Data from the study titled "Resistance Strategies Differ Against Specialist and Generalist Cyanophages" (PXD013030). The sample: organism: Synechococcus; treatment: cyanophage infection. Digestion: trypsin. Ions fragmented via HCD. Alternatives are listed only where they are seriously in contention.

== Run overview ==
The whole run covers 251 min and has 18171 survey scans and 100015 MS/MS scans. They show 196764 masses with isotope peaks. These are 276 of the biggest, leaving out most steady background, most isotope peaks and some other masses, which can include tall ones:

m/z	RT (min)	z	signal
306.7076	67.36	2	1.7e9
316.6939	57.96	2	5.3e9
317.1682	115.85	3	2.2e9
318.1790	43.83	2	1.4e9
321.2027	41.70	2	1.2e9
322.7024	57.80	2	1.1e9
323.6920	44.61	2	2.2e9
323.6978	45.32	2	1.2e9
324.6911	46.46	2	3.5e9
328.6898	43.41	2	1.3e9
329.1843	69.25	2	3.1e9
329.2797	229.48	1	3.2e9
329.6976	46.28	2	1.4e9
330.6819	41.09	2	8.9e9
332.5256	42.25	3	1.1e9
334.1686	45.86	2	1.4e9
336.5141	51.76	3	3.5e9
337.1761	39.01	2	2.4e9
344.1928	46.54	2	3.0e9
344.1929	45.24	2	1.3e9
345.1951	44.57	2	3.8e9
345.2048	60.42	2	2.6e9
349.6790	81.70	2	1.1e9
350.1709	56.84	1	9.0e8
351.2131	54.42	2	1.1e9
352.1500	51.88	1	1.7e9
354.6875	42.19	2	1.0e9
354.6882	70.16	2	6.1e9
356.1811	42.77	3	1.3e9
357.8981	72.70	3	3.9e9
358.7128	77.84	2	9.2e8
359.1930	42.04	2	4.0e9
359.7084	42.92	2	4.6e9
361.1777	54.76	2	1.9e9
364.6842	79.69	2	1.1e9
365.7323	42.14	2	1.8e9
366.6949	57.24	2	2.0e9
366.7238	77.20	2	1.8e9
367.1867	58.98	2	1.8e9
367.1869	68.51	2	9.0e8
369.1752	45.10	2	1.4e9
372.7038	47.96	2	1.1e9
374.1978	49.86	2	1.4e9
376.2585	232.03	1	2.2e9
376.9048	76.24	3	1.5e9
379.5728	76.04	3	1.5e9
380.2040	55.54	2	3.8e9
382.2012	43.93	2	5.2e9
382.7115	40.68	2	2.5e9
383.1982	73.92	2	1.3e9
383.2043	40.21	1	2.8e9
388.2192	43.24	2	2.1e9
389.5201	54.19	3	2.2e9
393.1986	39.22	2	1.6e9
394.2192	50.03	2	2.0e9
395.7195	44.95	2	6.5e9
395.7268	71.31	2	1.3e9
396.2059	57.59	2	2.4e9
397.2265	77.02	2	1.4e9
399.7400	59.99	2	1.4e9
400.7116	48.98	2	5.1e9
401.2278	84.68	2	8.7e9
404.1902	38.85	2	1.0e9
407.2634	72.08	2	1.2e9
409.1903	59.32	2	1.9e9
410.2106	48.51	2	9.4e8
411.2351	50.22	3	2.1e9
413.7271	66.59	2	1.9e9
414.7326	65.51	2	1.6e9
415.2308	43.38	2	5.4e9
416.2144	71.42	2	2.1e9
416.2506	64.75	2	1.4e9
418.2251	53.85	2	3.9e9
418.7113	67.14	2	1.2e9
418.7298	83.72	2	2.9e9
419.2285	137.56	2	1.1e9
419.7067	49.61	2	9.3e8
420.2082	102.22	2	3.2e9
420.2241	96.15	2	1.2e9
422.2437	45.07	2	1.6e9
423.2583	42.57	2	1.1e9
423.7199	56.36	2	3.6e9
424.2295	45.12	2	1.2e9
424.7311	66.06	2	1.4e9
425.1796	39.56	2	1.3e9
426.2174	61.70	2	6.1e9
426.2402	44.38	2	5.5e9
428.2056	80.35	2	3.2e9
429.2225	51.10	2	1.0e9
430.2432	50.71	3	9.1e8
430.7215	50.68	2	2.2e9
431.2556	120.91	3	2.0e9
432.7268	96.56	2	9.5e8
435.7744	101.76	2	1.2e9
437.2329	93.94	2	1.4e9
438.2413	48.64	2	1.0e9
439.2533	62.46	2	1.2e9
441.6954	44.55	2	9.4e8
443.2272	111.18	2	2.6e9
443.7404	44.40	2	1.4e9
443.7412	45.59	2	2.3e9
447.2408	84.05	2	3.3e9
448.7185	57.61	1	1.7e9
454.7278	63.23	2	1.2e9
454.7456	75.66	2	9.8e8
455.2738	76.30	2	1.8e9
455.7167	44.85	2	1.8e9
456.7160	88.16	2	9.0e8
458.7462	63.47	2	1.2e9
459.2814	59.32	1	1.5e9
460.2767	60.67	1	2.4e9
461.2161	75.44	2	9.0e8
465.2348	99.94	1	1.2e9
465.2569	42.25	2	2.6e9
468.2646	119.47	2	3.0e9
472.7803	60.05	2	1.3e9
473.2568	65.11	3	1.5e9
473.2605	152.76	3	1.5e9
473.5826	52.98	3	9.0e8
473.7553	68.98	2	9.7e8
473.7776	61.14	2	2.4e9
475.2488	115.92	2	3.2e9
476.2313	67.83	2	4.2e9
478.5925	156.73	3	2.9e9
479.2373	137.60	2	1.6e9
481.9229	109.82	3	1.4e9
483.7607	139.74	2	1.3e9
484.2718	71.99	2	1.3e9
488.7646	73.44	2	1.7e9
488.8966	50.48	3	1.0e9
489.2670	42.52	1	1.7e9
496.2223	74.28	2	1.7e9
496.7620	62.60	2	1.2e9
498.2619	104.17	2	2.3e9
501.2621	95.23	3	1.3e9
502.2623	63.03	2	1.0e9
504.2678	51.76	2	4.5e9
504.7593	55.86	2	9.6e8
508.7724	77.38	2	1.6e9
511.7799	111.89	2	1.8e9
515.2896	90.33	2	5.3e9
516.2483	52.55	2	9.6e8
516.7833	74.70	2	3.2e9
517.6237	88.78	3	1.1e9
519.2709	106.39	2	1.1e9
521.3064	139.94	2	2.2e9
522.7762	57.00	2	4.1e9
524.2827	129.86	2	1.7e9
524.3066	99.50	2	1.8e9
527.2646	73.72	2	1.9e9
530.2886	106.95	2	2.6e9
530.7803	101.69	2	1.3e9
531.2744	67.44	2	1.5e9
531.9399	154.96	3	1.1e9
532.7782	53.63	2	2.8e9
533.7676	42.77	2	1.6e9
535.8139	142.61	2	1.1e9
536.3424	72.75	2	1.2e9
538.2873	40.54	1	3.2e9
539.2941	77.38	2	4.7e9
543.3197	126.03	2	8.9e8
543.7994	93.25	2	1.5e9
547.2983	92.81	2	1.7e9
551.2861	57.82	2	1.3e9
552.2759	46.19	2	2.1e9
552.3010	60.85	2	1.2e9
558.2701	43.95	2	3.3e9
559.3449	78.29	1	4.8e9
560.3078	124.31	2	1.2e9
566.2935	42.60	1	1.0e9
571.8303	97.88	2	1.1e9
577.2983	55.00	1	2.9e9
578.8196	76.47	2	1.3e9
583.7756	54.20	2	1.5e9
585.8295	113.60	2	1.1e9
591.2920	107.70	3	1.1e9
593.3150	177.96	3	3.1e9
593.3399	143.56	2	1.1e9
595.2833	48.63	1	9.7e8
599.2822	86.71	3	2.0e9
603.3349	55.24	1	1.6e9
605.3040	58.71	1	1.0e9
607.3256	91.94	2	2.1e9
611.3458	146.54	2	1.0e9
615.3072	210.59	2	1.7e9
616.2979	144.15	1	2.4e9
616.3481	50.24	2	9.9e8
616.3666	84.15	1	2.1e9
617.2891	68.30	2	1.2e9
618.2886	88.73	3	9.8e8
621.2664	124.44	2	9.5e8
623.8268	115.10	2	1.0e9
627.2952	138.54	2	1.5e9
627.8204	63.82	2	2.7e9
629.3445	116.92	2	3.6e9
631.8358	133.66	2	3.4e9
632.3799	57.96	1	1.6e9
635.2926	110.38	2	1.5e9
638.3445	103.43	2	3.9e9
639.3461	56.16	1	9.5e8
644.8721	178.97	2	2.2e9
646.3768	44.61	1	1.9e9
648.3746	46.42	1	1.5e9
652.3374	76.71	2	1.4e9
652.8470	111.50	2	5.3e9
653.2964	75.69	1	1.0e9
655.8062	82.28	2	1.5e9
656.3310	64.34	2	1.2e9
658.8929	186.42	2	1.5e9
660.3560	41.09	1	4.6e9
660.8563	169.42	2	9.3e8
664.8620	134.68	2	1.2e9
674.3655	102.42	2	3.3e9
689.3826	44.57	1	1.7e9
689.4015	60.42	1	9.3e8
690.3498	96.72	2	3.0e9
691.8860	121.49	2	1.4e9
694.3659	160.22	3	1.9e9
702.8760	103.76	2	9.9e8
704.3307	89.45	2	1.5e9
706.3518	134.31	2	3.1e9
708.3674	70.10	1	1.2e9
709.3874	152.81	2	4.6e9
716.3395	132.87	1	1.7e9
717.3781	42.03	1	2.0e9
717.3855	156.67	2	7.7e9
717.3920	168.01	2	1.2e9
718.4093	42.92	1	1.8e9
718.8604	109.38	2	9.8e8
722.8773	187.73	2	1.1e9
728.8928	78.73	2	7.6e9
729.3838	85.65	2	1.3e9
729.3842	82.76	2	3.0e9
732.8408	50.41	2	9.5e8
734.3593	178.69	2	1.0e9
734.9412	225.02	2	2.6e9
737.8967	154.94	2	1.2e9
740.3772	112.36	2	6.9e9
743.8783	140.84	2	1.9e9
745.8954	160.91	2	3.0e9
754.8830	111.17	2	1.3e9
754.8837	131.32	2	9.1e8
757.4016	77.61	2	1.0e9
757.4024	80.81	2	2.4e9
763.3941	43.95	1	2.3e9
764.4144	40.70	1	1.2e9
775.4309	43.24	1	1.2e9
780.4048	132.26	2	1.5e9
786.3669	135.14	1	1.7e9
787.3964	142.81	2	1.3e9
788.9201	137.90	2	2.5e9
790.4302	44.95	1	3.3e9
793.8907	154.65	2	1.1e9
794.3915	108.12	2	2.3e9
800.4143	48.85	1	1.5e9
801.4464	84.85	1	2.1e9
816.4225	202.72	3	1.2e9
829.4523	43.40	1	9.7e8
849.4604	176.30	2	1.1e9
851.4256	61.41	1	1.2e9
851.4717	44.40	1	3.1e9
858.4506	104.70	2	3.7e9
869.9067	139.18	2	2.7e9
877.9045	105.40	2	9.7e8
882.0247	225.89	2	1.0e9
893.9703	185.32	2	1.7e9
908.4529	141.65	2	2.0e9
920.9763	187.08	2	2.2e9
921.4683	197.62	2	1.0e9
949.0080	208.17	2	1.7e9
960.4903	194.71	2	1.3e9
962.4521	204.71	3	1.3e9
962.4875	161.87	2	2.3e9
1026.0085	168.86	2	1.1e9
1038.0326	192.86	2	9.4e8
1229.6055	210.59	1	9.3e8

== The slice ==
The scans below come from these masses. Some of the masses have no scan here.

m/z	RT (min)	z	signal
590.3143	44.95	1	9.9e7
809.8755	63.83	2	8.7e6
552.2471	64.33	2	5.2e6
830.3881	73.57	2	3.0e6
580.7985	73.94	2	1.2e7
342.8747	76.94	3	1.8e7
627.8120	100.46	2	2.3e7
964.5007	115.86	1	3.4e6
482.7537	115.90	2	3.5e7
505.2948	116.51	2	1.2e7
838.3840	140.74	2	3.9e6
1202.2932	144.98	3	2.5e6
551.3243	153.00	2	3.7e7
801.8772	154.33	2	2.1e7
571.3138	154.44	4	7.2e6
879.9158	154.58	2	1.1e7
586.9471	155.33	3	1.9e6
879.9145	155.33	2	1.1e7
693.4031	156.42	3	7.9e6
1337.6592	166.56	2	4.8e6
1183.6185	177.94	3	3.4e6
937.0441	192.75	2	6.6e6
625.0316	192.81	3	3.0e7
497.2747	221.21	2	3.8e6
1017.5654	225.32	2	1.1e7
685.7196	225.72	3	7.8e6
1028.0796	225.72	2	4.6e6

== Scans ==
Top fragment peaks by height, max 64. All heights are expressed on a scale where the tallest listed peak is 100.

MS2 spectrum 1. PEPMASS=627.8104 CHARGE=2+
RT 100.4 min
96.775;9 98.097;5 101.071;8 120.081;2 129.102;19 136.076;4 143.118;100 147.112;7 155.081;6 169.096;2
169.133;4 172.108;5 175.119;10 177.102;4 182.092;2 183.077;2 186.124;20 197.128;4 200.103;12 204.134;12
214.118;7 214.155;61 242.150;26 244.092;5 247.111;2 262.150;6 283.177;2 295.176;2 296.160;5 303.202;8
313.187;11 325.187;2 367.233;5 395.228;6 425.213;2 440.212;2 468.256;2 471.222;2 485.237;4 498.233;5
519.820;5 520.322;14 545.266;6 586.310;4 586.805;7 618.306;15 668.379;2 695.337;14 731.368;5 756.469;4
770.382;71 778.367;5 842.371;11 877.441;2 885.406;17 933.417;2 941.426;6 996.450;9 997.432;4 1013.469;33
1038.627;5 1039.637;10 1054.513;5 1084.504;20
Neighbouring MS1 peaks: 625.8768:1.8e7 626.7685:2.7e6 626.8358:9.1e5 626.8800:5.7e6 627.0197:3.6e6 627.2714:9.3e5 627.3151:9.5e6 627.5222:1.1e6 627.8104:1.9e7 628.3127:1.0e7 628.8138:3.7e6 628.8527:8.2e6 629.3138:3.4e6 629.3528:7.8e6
Possible identities:
1) [Carbamidomethyl]-LAQDPTFYSR [high, 85%]
Assigned peaks:
  175.119 y1
  262.150 y2
  425.213 y3
  770.382 y6
  885.406 y7
  1013.469 y8
  1084.504 y9
  242.150 b2
  485.237 b4
  996.450 y8-NH3
  498.233 y8-H2O++
  143.118 a1
  214.155 a2
  244.092 int QD
  101.071 Imm-Q
  120.081 Imm-F
  136.076 Imm-Y
Further peaks fit a co-eluting peptide: QALVM[Oxidation]GYGDVGK, charge 2, m/z 627.31; its peaks: y1 147.112, b2 200.103, y2 204.134, y3 303.202, b3 313.187, y7 695.337, y8 842.371

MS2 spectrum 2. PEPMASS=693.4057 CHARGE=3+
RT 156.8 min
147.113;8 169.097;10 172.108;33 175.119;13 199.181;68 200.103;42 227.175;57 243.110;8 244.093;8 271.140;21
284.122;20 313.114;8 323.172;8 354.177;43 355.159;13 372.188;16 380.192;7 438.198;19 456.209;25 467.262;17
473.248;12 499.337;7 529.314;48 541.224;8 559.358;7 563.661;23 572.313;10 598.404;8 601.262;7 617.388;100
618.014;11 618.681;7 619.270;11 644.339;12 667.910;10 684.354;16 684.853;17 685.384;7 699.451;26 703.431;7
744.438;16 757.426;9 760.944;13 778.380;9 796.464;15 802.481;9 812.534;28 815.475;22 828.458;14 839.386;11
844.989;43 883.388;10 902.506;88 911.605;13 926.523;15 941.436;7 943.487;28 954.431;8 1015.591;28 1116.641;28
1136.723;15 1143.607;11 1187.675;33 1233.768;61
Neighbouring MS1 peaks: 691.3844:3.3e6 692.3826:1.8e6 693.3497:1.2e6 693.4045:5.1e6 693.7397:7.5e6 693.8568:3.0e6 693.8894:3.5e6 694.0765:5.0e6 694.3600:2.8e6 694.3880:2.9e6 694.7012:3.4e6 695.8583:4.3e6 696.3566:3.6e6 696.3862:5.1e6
Possible identities:
1) LIYPADATPPQVLTVRPVK [very high, 99%]
Assigned peaks:
  147.113 y1
  499.337 y4
  598.404 y5
  699.451 y6
  812.534 y7
  911.605 y8
  1136.723 y10
  1233.768 y11
  617.388 y11++
  667.910 y12++
  703.431 y13++
  760.944 y14++
  796.464 y15++
  844.989 y16++
  563.661 y16+++
  926.523 y17++
  618.014 y17+++
  227.175 b2
  199.181 a2
  284.122 int PAD
  323.172 int PPQ
  355.159 int PADA
  456.209 int PADAT

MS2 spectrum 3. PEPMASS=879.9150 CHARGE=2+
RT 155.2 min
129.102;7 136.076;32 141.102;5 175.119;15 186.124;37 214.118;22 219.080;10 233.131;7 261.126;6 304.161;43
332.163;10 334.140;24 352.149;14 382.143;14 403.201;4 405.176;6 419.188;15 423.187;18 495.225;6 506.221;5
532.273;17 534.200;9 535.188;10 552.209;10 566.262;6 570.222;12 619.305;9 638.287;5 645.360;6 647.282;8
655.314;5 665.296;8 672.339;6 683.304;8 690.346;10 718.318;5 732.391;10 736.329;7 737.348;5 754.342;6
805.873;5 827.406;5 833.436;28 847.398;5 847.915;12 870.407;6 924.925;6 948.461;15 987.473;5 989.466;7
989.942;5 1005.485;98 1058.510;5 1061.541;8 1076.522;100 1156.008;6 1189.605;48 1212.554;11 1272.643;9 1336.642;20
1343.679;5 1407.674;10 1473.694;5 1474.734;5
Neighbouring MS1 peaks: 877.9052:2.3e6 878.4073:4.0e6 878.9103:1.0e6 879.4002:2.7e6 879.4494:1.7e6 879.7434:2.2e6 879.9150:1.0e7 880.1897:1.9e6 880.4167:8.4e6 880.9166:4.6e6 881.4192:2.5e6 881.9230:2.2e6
Possible identities:
1) STYAM[Oxidation]LAGDTSILDER [very high, 99%]
Assigned peaks:
  175.119 y1
  304.161 y2
  419.188 y3
  532.273 y4
  645.360 y5
  732.391 y6
  833.436 y7
  948.461 y8
  1005.485 y9
  1076.522 y10
  1189.605 y11
  1336.642 y12
  1407.674 y13
  352.149 b3
  423.187 b4
  570.222 b5
  683.304 b6
  754.342 b7
  987.473 y9-H2O
  1058.510 y10-H2O
  1272.643 y12-CH4SO
  1343.679 y13-CH4SO
  334.140 b3-H2O
  405.176 b4-H2O
  506.221 b5-CH4SO
  552.209 b5-H2O
  619.305 b6-CH4SO
  665.296 b6-H2O
  690.346 b7-CH4SO
  736.329 b7-H2O
  655.314 a6
  847.915 parent-CH4SO++
  219.080 int AM[Oxidation]
  233.131 int M[Oxidation]L-CO
  261.126 int M[Oxidation]L
  332.163 int AM[Oxidation]L
  382.143 int YAM[Oxidation]
  403.201 int AM[Oxidation]LA
  495.225 int YAM[Oxidation]L
  136.076 Imm-Y

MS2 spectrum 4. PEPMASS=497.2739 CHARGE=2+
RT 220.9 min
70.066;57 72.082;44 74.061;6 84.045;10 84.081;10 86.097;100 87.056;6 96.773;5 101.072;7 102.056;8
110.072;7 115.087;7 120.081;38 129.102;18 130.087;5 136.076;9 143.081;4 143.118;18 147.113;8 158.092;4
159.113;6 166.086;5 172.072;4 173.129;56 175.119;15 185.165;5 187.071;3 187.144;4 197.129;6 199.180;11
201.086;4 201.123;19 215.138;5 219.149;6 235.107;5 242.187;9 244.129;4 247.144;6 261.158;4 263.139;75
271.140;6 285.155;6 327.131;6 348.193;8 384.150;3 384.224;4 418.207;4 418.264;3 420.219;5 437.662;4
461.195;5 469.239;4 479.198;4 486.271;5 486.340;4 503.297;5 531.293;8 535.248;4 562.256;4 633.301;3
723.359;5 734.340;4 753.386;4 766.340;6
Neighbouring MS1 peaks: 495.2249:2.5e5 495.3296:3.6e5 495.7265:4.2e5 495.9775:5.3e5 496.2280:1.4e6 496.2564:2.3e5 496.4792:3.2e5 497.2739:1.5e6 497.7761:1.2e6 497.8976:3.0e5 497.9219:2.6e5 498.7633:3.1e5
Possible identities: unknown

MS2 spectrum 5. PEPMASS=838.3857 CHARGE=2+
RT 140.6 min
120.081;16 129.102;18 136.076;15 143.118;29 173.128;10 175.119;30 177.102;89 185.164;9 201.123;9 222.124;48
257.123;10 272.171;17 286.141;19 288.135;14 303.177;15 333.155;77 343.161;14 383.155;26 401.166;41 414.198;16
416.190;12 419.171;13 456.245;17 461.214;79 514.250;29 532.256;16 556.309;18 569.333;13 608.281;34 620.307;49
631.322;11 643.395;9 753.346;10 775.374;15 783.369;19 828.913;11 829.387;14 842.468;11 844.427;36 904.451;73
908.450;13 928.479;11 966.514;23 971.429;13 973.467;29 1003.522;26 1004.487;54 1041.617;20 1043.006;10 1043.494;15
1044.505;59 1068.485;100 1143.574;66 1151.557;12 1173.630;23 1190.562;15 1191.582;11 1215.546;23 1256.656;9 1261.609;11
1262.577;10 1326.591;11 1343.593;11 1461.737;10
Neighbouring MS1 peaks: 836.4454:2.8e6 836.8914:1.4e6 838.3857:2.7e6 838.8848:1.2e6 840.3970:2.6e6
Possible identities:
1) [Carbamidomethyl]-FQQFPGMYPTM[Oxidation]AGK [low, 40%]
Assigned peaks:
  620.307 y6
  783.369 y7
  971.429 y9
  1068.485 y10
  1215.546 y11
  333.155 b2
  461.214 b3
  608.281 b4
  129.102 y1-H2O
  556.309 y6-CH4SO
  1004.487 y10-CH4SO
  1151.557 y11-CH4SO
  1326.591 y12-NH3
  177.102 a1
  120.081 Imm-F
  136.076 Imm-Y

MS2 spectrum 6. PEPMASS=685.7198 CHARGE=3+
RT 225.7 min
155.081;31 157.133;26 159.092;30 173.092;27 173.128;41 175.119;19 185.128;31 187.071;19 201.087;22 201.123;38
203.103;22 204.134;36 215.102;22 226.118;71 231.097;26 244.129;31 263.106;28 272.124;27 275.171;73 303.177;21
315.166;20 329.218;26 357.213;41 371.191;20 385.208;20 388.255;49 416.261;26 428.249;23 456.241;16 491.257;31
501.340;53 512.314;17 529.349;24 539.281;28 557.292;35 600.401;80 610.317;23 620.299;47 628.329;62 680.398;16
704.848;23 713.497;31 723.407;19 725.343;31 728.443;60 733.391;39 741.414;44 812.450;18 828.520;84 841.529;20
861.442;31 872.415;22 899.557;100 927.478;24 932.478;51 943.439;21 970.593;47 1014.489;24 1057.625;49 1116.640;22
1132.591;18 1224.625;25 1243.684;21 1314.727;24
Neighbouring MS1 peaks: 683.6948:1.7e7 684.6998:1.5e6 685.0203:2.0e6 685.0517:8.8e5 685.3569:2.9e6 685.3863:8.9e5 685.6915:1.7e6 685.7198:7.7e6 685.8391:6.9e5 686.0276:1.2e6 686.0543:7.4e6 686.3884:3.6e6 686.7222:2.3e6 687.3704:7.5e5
Possible identities:
1) ATAIAEAIADASAADLVLIAGK [high, 90%]
Assigned peaks:
  204.134 y2
  275.171 y3
  388.255 y4
  501.340 y5
  713.497 y7
  828.520 y8
  899.557 y9
  970.593 y10
  1057.625 y11
  1243.684 y13
  1314.727 y14
  173.092 b2
  244.129 b3
  357.213 b4
  428.249 b5
  557.292 b6
  628.329 b7
  741.414 b8
  812.450 b9
  927.478 b10
  155.081 b2-H2O
  226.118 b3-H2O
  539.281 b6-H2O
  610.317 b7-H2O
  723.407 b8-H2O
  329.218 a4
  157.133 int AI-CO
  185.128 int AI
  187.071 int AD
  201.087 int AE
  272.124 int AEA
  371.191 int AIAD
  385.208 int AIAE

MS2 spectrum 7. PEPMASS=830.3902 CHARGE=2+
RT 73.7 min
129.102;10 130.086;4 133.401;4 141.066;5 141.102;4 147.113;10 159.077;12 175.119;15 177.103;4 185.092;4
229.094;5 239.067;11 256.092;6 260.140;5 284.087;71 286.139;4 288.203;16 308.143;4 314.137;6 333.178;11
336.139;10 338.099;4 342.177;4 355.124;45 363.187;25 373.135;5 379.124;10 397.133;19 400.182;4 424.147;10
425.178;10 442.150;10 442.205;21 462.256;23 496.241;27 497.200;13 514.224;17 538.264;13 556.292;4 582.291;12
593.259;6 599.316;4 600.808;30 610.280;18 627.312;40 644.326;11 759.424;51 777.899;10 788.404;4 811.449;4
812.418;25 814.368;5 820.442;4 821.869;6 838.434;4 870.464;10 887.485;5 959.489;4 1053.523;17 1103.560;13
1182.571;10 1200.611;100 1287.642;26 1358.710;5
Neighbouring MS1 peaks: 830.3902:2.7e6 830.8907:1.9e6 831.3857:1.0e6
Possible identities:
1) ED[Carbamidomethyl]ASPSEQPTVVSEK [very low, 35%]
2) E[Carbamidomethyl]DASPSEQPTVVSEK [very low, 30%]
3) [Carbamidomethyl]-EDASPSEQPTVVSEK [very low, 10%]
Assigned peaks under the best match:
  147.113 y1
  363.187 y3
  462.256 y4
  759.424 y7
  887.485 y8
  1103.560 y10
  1200.611 y11
  600.808 y11++
  1287.642 y12
  644.326 y12++
  373.135 b3
  129.102 y1-H2O
  130.086 y1-NH3
  870.464 y8-NH3
  284.087 b2-H2O
  355.124 b3-H2O
  821.869 parent-NH3++
  141.066 int AS-H2O
  159.077 int AS
  185.092 int SP
  314.137 int PSE

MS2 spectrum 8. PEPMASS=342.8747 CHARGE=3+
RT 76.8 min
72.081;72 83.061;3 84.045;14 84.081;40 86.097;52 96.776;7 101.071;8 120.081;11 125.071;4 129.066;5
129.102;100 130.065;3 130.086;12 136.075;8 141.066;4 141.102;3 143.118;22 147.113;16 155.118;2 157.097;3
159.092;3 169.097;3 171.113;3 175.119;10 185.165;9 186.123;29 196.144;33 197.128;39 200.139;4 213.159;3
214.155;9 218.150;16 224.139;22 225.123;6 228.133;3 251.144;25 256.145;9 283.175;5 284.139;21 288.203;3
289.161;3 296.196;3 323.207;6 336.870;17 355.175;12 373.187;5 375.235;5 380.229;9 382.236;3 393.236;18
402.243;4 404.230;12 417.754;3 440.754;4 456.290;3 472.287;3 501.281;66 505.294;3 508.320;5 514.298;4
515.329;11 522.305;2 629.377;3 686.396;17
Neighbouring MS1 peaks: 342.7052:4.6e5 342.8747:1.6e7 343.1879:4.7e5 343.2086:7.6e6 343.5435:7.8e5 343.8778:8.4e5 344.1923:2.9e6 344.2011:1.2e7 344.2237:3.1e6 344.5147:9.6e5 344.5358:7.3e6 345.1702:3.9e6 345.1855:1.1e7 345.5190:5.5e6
Possible identities:
1) QLVGKPWAK [very high, 99%]
Assigned peaks:
  147.113 y1
  218.150 y2
  404.230 y3
  501.281 y4
  251.144 y4++
  629.377 y5
  686.396 y6
  393.236 y7++
  440.754 b8++
  129.102 y1-H2O
  130.086 y1-NH3
  200.139 y2-H2O
  224.139 b2-H2O
  225.123 b2-NH3
  323.207 b3-H2O
  380.229 b4-H2O
  508.320 b5-H2O
  101.071 a1
  214.155 a2
  336.870 parent-H2O+++
  157.097 int VG
  185.165 int LV-CO
  186.123 int GK
  213.159 int LV
  256.145 int PW-CO
  283.175 int GKP
  284.139 int PW
  355.175 int PWA
  72.081 Imm-V
  84.045 Imm-Q-NH3
  84.081 Imm-K-NH3
  86.097 Imm-L/I
  159.092 Imm-W

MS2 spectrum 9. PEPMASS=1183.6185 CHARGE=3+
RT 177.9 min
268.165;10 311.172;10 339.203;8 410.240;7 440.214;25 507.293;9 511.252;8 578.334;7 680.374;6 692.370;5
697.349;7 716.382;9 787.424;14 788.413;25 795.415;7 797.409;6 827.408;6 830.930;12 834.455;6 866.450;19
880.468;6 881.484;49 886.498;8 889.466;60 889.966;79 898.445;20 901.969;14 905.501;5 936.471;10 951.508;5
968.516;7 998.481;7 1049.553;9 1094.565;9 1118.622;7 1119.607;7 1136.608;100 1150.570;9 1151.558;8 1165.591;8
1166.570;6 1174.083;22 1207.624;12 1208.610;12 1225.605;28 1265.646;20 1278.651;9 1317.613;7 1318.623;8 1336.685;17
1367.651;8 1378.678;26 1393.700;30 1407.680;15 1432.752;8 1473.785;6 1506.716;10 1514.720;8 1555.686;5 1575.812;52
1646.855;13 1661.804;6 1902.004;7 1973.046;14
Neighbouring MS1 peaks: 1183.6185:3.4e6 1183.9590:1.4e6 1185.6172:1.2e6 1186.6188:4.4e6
Possible identities:
1) NLPGQAVM[Oxidation]APVMPAPVAAAVAPAAAEPASPPPAATATR isolated at M+1 [high, 90%]
Assigned peaks:
  881.484 y9
  968.516 y10
  1136.608 y12
  1265.646 y13
  1336.685 y14
  1575.812 y17
  788.413 y17++
  1646.855 y18
  680.374 b7
  827.408 b8
  898.445 b9
  1094.565 b11
  1225.605 b12
  1393.700 b14
  1902.004 b20
  1973.046 b21
  268.165 int LPG
  311.172 int APAA
  339.203 int APVA
  410.240 int PVAAA
  440.214 int PAAAE
  507.293 int PAPVAA

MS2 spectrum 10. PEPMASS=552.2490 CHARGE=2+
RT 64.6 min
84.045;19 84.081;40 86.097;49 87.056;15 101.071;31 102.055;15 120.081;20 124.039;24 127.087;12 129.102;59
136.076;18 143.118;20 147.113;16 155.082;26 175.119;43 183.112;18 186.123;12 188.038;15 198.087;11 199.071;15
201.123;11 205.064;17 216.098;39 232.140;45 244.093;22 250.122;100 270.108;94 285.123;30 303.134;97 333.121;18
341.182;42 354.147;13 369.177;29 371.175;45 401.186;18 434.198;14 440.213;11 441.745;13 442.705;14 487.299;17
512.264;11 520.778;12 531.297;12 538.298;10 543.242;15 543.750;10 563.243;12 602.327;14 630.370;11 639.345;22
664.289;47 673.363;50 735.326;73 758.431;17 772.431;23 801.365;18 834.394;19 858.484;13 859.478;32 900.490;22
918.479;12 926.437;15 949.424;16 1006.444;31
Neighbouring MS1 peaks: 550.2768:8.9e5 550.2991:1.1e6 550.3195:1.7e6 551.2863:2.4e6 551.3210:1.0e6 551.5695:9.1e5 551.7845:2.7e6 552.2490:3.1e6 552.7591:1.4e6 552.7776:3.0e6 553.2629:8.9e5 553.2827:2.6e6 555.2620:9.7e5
Possible identities:
1) PGDVATESDGR [very high, 99%]
Assigned peaks:
  175.119 y1
  232.140 y2
  434.198 y4
  563.243 y5
  664.289 y6
  735.326 y7
  834.394 y8
  949.424 y9
  1006.444 y10
  155.082 b2
  270.108 b3
  369.177 b4
  440.213 b5
  127.087 a2
  341.182 a4
  543.242 parent-H2O++
  84.045 Imm-E-H2O
  102.055 Imm-E

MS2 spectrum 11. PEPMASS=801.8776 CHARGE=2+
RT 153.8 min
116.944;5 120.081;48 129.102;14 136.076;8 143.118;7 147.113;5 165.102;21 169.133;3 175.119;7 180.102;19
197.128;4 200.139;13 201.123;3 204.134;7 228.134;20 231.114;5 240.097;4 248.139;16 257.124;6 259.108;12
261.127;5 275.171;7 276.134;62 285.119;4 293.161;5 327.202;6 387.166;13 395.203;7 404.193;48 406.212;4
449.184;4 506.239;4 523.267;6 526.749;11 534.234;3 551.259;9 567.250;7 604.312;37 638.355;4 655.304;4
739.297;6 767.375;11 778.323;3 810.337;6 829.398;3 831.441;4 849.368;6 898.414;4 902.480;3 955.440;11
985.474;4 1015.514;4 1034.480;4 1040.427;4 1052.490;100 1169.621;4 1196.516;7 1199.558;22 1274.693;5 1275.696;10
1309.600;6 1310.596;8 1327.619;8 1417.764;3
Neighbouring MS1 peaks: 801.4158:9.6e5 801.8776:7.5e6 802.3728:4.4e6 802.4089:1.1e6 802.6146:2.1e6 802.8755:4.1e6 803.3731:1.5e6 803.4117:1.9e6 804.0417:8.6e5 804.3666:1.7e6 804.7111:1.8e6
Possible identities:
1) FQQFPGMYPTMAGK [very high, 99%]
Assigned peaks:
  147.113 y1
  204.134 y2
  275.171 y3
  406.212 y4
  604.312 y6
  767.375 y7
  898.414 y8
  955.440 y9
  1052.490 y10
  526.749 y10++
  1199.558 y11
  1327.619 y12
  276.134 b2
  404.193 b3
  551.259 b4
  129.102 y1-H2O
  1034.480 y10-H2O
  1309.600 y12-H2O
  1310.596 y12-NH3
  655.304 y12-H2O++
  259.108 b2-NH3
  387.166 b3-NH3
  534.234 b4-NH3
  248.139 a2
  523.267 a4
  257.124 int QQ
  449.184 int PGMY
  120.081 Imm-F
  136.076 Imm-Y

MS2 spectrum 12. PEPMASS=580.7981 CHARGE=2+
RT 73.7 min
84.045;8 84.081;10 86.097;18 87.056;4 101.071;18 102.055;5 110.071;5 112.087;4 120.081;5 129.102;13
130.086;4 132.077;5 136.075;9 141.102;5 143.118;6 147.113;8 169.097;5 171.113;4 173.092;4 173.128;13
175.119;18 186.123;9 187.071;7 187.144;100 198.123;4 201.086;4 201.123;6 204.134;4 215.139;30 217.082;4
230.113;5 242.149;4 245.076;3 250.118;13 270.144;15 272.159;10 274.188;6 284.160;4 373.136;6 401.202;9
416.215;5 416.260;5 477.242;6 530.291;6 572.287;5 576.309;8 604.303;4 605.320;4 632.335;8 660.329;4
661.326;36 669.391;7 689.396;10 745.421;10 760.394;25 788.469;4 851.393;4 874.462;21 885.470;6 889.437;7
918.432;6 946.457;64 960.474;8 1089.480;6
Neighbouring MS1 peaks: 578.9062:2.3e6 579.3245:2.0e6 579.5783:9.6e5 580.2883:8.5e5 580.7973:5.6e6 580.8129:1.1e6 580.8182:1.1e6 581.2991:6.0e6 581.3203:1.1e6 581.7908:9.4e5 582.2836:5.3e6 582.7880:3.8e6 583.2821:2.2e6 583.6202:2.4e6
Possible identities: no peptide assigned

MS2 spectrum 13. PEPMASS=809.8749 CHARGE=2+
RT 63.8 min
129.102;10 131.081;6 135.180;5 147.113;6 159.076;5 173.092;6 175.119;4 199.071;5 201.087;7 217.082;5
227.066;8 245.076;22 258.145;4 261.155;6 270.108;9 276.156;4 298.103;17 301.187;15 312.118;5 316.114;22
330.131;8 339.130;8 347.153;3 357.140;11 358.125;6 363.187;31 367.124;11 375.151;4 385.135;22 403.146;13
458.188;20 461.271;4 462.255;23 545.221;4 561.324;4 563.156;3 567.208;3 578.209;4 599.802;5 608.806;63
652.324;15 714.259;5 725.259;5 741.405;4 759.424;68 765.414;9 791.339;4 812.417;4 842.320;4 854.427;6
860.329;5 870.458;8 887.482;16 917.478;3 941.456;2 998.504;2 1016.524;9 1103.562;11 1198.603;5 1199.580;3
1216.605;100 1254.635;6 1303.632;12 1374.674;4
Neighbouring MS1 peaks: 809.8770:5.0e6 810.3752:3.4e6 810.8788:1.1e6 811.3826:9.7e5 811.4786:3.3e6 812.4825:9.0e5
Possible identities:
1) EDASP[Oxidation]SEQPTVVSEK [high, 90%]
Assigned peaks:
  147.113 y1
  276.156 y2
  363.187 y3
  462.255 y4
  561.324 y5
  759.424 y7
  887.482 y8
  1016.524 y9
  1103.562 y10
  1216.605 y11
  608.806 y11++
  1303.632 y12
  652.324 y12++
  1374.674 y13
  245.076 b2
  316.114 b3
  403.146 b4
  860.329 b8
  129.102 y1-H2O
  258.145 y2-H2O
  870.458 y8-NH3
  1198.603 y11-H2O
  1199.580 y11-NH3
  599.802 y11-H2O++
  227.066 b2-H2O
  298.103 b3-H2O
  385.135 b4-H2O
  714.259 b7-H2O
  842.320 b8-H2O
  217.082 a2
  375.151 a4
  131.081 int AS-CO
  159.076 int AS
  173.092 int SP[Oxidation]-CO
  201.087 int SP[Oxidation]
  312.118 int P[Oxidation]SE-H2O
  330.131 int P[Oxidation]SE
  458.188 int P[Oxidation]SEQ

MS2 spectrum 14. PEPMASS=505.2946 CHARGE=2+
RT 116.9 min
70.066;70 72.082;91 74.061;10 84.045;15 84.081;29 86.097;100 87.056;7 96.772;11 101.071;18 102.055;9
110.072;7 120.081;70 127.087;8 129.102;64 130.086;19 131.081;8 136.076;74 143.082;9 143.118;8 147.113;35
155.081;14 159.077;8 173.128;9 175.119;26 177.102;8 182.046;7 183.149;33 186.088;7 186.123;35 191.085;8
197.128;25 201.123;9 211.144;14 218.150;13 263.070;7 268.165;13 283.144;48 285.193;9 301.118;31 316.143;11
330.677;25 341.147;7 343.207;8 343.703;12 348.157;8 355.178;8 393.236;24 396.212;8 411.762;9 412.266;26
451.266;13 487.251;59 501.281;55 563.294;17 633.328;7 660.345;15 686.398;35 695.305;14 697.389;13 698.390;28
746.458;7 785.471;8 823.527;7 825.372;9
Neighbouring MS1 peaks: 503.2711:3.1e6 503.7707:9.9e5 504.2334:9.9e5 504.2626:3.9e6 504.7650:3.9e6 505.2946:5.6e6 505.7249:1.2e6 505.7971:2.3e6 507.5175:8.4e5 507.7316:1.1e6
Against scan 8, this peptide measures about 17.03 Da lighter. The peaks in common include scan 8's y1, y2, y4, y6 and y7++.
Possible identities:
1) [Gln->pyro-Glu]-QLVGKPWAK [very high, 99%]
Assigned peaks:
  147.113 y1
  218.150 y2
  501.281 y4
  686.398 y6
  343.703 y6++
  785.471 y7
  393.236 y7++
  129.102 y1-H2O
  130.086 y1-NH3
  201.123 y2-NH3
  84.045 a1
  197.128 a2
  285.193 int VGK
  355.178 int PWA
  70.066 Imm-P
  72.082 Imm-V
  84.081 Imm-K-NH3
  86.097 Imm-L/I
  101.071 Imm-Q

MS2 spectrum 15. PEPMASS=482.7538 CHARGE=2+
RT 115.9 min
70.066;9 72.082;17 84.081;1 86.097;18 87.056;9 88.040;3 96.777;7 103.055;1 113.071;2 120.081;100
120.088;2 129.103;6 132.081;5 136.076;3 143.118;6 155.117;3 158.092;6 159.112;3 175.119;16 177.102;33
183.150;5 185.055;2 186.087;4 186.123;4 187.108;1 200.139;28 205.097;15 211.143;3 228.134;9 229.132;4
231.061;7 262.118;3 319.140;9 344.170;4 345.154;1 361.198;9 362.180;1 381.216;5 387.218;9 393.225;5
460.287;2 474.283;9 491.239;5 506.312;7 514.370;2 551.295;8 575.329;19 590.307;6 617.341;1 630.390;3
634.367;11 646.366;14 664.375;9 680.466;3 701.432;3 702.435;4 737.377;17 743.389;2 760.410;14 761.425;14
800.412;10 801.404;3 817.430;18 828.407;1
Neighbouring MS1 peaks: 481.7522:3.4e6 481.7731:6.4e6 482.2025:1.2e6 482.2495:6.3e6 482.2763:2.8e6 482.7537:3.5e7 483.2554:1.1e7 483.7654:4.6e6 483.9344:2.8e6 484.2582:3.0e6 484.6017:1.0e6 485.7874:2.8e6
Possible identities:
1) FGNATIWR [very high, 99%]
Assigned peaks:
  175.119 y1
  361.198 y2
  474.283 y3
  575.329 y4
  646.366 y5
  760.410 y6
  817.430 y7
  205.097 b2
  319.140 b3
  158.092 y1-NH3
  344.170 y2-NH3
  743.389 y6-NH3
  800.412 y7-NH3
  177.102 a2
  186.087 int NA
  86.097 Imm-L/I
  87.056 Imm-N
  120.081 Imm-F

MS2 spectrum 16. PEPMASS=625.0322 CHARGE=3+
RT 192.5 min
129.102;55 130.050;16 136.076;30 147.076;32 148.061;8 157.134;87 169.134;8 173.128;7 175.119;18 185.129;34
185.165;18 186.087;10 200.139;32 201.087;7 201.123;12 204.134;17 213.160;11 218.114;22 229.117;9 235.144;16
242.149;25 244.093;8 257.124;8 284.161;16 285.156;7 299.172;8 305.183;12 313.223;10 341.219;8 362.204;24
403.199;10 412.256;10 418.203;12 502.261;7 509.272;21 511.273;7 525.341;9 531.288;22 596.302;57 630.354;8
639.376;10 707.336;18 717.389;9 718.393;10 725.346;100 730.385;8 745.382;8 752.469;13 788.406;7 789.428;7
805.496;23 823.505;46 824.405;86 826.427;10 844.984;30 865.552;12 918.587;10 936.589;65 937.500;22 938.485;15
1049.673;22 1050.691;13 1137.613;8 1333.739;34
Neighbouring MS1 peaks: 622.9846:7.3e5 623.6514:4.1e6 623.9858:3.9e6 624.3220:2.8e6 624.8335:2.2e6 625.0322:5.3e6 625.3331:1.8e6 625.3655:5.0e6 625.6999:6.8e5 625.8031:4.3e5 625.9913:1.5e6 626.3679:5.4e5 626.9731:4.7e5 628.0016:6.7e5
Possible identities:
1) AIGVAKPVSILVESFGTGK [very high, 99%]
Assigned peaks:
  204.134 y2
  305.183 y3
  362.204 y4
  509.272 y5
  596.302 y6
  725.346 y7
  937.500 y9
  1137.613 y11
  1333.739 y13
  844.984 y17++
  185.129 b2
  242.149 b3
  341.219 b4
  412.256 b5
  823.505 b9
  936.589 b10
  1049.673 b11
  525.341 b11++
  129.102 y1-H2O
  707.336 y7-H2O
  805.496 b9-H2O
  918.587 b10-H2O
  157.134 a2
  313.223 a4
  173.128 int SI-CO
  185.165 int LV-CO
  200.139 int AK
  201.123 int SI
  213.160 int LV
  229.117 int VE
  284.161 int PVS

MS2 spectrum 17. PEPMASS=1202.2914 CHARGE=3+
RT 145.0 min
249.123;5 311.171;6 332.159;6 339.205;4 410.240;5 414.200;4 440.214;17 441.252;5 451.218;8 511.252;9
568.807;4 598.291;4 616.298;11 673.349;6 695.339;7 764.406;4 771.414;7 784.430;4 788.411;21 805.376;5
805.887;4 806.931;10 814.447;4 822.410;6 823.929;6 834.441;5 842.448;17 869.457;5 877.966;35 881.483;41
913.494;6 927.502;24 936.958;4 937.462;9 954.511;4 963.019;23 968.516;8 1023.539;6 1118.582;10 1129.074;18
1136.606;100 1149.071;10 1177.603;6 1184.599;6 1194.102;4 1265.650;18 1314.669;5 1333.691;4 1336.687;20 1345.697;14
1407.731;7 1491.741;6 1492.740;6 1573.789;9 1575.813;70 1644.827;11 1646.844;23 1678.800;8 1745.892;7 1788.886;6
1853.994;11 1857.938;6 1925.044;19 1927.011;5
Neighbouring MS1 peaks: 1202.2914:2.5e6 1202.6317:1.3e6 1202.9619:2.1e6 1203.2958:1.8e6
Possible identities:
1) [Carbamidomethyl]-NLPGQAVMAPVM[Oxidation]PAPVAAAVAPAAAEPASPPPAATATR [very low, 25%]
2) NLP[Oxidation]GQAVM[Carbamidomethyl]APVMPAPVAAAVAPAAAEPASPPPAATATR [very low, 10%]
Assigned peaks under the best match:
  784.430 y8
  881.483 y9
  968.516 y10
  1136.606 y12
  568.807 y12++
  1265.650 y13
  1336.687 y14
  1407.731 y15
  1575.813 y17
  788.411 y17++
  823.929 y18++
  1333.691 y29++
  1646.844 b16
  311.171 int APAA
  339.205 int APVA
  410.240 int PVAAA
  440.214 int PAAAE

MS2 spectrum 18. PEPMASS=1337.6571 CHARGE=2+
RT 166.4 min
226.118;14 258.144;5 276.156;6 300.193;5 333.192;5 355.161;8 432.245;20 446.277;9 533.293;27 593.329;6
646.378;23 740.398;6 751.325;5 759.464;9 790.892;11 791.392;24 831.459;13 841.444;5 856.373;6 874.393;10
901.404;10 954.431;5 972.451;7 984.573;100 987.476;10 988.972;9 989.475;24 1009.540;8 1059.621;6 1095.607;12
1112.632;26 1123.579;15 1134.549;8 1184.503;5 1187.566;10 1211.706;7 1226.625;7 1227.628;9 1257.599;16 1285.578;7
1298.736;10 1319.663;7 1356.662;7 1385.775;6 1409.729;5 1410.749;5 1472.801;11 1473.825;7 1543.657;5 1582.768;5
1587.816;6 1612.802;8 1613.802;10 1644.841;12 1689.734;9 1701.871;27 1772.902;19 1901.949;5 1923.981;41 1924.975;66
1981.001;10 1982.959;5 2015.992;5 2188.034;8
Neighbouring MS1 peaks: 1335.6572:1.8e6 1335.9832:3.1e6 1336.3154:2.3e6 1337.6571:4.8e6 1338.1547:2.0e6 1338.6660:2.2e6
Possible identities:
1) VVTWGDNEAGGDSSSVQPQLLTGVEK isolated at M+1 [very high, 99%]
Assigned peaks:
  276.156 y2
  432.245 y4
  533.293 y5
  646.378 y6
  759.464 y7
  984.573 y9
  1112.632 y10
  1211.706 y11
  1298.736 y12
  1385.775 y13
  1472.801 y14
  1587.816 y15
  1644.841 y16
  1701.871 y17
  1772.902 y18
  1901.949 y19
  2015.992 y20
  2188.034 y22
  1187.566 y23++
  300.193 b3
  901.404 b8
  972.451 b9
  1689.734 b17
  258.144 y2-H2O
  1095.607 y10-NH3
  954.431 b9-H2O
  1184.503 b12-NH3
  1543.657 b16-H2O
  226.118 int QP

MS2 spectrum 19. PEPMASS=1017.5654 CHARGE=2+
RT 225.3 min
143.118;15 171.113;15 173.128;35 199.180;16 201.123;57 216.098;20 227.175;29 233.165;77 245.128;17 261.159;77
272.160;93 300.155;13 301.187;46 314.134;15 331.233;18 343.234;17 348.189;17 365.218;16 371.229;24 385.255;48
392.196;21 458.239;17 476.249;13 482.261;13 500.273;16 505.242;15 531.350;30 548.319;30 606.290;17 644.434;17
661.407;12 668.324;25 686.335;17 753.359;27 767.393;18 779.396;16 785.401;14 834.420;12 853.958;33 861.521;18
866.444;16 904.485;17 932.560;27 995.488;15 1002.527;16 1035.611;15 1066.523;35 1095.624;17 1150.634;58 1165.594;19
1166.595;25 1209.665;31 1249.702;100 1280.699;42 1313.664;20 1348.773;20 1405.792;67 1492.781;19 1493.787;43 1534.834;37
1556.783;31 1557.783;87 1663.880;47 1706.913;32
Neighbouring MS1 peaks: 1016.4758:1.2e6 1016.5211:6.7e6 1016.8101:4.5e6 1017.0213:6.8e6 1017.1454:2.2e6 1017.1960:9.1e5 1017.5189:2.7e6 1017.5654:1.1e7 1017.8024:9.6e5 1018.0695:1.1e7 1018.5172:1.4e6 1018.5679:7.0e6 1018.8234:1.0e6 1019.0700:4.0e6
Possible identities:
1) TVAVEEGVVDDYLLSLALK [high, 90%]
Assigned peaks:
  331.233 y3
  531.350 y5
  644.434 y6
  1035.611 y9
  1150.634 y10
  1249.702 y11
  1348.773 y12
  1405.792 y13
  1534.834 y14
  1663.880 y15
  201.123 b2
  272.160 b3
  371.229 b4
  500.273 b5
  686.335 b7
  785.401 b8
  482.261 b5-H2O
  668.324 b7-H2O
  767.393 b8-H2O
  173.128 a2
  343.234 a4
  300.155 int AVE

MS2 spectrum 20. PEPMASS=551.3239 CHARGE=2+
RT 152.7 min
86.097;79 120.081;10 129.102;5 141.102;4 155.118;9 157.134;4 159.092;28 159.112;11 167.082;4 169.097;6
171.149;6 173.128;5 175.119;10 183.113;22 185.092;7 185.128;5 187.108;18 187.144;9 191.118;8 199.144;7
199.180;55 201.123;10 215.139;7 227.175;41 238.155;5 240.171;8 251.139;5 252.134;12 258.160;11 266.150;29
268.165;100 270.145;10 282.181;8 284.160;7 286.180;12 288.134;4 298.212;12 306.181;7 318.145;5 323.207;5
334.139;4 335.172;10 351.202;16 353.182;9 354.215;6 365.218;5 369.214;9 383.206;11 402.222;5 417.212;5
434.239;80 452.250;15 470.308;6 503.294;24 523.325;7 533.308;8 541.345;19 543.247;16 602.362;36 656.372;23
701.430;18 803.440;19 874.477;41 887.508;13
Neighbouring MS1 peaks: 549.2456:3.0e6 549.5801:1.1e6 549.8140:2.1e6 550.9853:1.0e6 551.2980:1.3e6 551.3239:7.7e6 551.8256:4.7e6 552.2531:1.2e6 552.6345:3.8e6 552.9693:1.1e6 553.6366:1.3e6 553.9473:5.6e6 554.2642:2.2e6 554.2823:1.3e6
Possible identities:
1) LTWVVGSAIR [very high, 99%]
Assigned peaks:
  175.119 y1
  503.294 y5
  602.362 y6
  701.430 y7
  887.508 y8
  215.139 b2
  656.372 b6
  383.206 b3-H2O
  187.144 a2
  86.097 Imm-L/I
  159.092 Imm-W

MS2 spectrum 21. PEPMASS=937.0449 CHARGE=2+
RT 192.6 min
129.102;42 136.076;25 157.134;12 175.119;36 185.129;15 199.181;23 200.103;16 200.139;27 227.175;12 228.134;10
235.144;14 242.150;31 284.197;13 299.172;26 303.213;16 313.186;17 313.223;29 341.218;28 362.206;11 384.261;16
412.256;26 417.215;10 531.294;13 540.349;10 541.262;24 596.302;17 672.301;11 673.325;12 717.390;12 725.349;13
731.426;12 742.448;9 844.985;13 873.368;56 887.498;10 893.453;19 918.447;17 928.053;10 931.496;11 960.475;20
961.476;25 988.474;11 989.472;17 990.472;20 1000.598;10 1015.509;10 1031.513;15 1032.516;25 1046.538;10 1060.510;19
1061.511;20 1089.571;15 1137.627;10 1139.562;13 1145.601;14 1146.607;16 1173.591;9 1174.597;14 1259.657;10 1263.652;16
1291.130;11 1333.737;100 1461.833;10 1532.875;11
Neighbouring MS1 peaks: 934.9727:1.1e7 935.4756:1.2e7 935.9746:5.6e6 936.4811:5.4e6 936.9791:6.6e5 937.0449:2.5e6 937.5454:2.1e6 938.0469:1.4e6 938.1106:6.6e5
Same neutral mass as scan 16, at another charge and at about the same time. Shared peaks include that scan's b4, b5, y4, y6, y7, y11, y13 and y17++.
Possible identities:
1) AIGVAKPVSILVESFGTGK [very high, 99%]
Assigned peaks:
  362.206 y4
  596.302 y6
  725.349 y7
  1137.627 y11
  1333.737 y13
  1461.833 y14
  731.426 y14++
  1532.875 y15
  844.985 y17++
  185.129 b2
  242.150 b3
  341.218 b4
  412.256 b5
  540.349 b6
  129.102 y1-H2O
  157.134 a2
  313.223 a4
  384.261 a5
  928.053 parent-H2O++
  228.134 int GVA

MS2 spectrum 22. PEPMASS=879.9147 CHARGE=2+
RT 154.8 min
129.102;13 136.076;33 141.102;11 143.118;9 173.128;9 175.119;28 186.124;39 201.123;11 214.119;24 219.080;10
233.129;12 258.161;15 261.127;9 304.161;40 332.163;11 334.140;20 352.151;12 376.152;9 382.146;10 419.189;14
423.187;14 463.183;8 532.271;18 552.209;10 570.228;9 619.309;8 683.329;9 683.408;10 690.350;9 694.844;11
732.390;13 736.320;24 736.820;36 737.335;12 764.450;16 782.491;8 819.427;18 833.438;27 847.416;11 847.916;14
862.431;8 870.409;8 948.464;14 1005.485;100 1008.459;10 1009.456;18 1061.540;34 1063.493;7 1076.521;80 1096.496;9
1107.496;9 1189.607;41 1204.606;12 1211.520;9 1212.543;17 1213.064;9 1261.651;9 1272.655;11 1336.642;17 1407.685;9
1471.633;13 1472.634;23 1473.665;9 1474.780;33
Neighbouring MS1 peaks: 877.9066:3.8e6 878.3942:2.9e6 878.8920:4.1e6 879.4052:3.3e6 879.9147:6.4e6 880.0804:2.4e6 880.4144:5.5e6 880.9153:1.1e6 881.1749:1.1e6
The same precursor as scan 3 and at about the same time. Recurring here: that scan's y6, y7, y8, y9, y10, y11, y12 and y13.
Possible identities:
1) STYAM[Oxidation]LAGDTSILDER [very high, 99%]
Assigned peaks:
  175.119 y1
  304.161 y2
  419.189 y3
  532.271 y4
  732.390 y6
  833.438 y7
  948.464 y8
  1005.485 y9
  1076.521 y10
  1189.607 y11
  1336.642 y12
  1407.685 y13
  352.151 b3
  423.187 b4
  570.228 b5
  334.140 b3-H2O
  552.209 b5-H2O
  619.309 b6-CH4SO
  690.350 b7-CH4SO
  847.916 parent-CH4SO++
  173.128 int SI-CO
  201.123 int SI
  219.080 int AM[Oxidation]
  261.127 int M[Oxidation]L
  332.163 int AM[Oxidation]L
  382.146 int YAM[Oxidation]
  136.076 Imm-Y

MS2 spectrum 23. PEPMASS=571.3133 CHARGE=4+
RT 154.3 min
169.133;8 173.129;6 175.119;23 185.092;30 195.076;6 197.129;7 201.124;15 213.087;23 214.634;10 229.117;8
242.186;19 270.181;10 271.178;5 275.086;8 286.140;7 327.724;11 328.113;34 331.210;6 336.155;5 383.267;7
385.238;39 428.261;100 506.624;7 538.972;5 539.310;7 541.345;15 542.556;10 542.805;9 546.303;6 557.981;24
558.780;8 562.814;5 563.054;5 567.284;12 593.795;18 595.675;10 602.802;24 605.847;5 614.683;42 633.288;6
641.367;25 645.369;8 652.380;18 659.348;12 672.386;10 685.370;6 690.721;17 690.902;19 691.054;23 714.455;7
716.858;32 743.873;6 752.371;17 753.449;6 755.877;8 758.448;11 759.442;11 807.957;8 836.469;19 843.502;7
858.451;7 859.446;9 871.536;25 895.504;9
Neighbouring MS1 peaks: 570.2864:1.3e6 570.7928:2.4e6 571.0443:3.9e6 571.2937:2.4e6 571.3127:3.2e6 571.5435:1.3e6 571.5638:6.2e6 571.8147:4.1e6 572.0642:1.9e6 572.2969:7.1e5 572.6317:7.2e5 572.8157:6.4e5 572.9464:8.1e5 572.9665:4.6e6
Possible identities:
1) DPDLGIGPHVAVQVDDRPLIR [very high, 99%]
Assigned peaks:
  175.119 y1
  327.724 y5++
  385.238 y6++
  605.847 y10++
  641.367 y11++
  690.902 y12++
  506.624 y13+++
  807.957 y14++
  538.972 y14+++
  836.469 y15++
  557.981 y15+++
  595.675 y16+++
  614.683 y17+++
  652.380 y18+++
  690.721 y19+++
  542.556 y20++++
  213.087 b2
  328.113 b3
  271.178 y2-NH3
  195.076 b2-H2O
  185.092 a2
  201.124 int DL-CO
  229.117 int DL
  270.181 int VAV
  286.140 int DLG
  539.310 y14+++ iso1
  542.805 y20++++ iso1
  691.054 y19+++ iso1

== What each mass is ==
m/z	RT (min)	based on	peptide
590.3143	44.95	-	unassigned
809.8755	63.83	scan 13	EDASP[Oxidation]SEQPTVVSEK
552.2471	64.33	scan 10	PGDVATESDGR
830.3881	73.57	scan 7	ED[Carbamidomethyl]ASPSEQPTVVSEK (only a guess)
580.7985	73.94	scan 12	unassigned
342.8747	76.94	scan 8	QLVGKPWAK
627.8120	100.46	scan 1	[Carbamidomethyl]-LAQDPTFYSR
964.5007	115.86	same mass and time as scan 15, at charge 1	FGNATIWR
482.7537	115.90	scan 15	FGNATIWR
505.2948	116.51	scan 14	[Gln->pyro-Glu]-QLVGKPWAK
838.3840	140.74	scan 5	[Carbamidomethyl]-FQQFPGMYPTM[Oxidation]AGK (only a guess)
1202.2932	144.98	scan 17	[Carbamidomethyl]-NLPGQAVMAPVM[Oxidation]PAPVAAAVAPAAAEPASPPPAATATR (only a guess)
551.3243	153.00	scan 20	LTWVVGSAIR
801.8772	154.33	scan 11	FQQFPGMYPTMAGK
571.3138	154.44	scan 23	DPDLGIGPHVAVQVDDRPLIR
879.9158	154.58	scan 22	STYAM[Oxidation]LAGDTSILDER
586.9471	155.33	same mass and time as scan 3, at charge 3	STYAM[Oxidation]LAGDTSILDER
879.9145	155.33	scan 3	STYAM[Oxidation]LAGDTSILDER
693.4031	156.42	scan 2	LIYPADATPPQVLTVRPVK
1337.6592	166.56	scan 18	VVTWGDNEAGGDSSSVQPQLLTGVEK isolated at M+1
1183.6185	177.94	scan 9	NLPGQAVM[Oxidation]APVMPAPVAAAVAPAAAEPASPPPAATATR isolated at M+1
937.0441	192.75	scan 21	AIGVAKPVSILVESFGTGK
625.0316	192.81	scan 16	AIGVAKPVSILVESFGTGK
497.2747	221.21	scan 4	unassigned
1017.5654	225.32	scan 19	TVAVEEGVVDDYLLSLALK
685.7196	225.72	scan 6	ATAIAEAIADASAADLVLIAGK
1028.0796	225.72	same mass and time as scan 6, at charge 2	ATAIAEAIADASAADLVLIAGK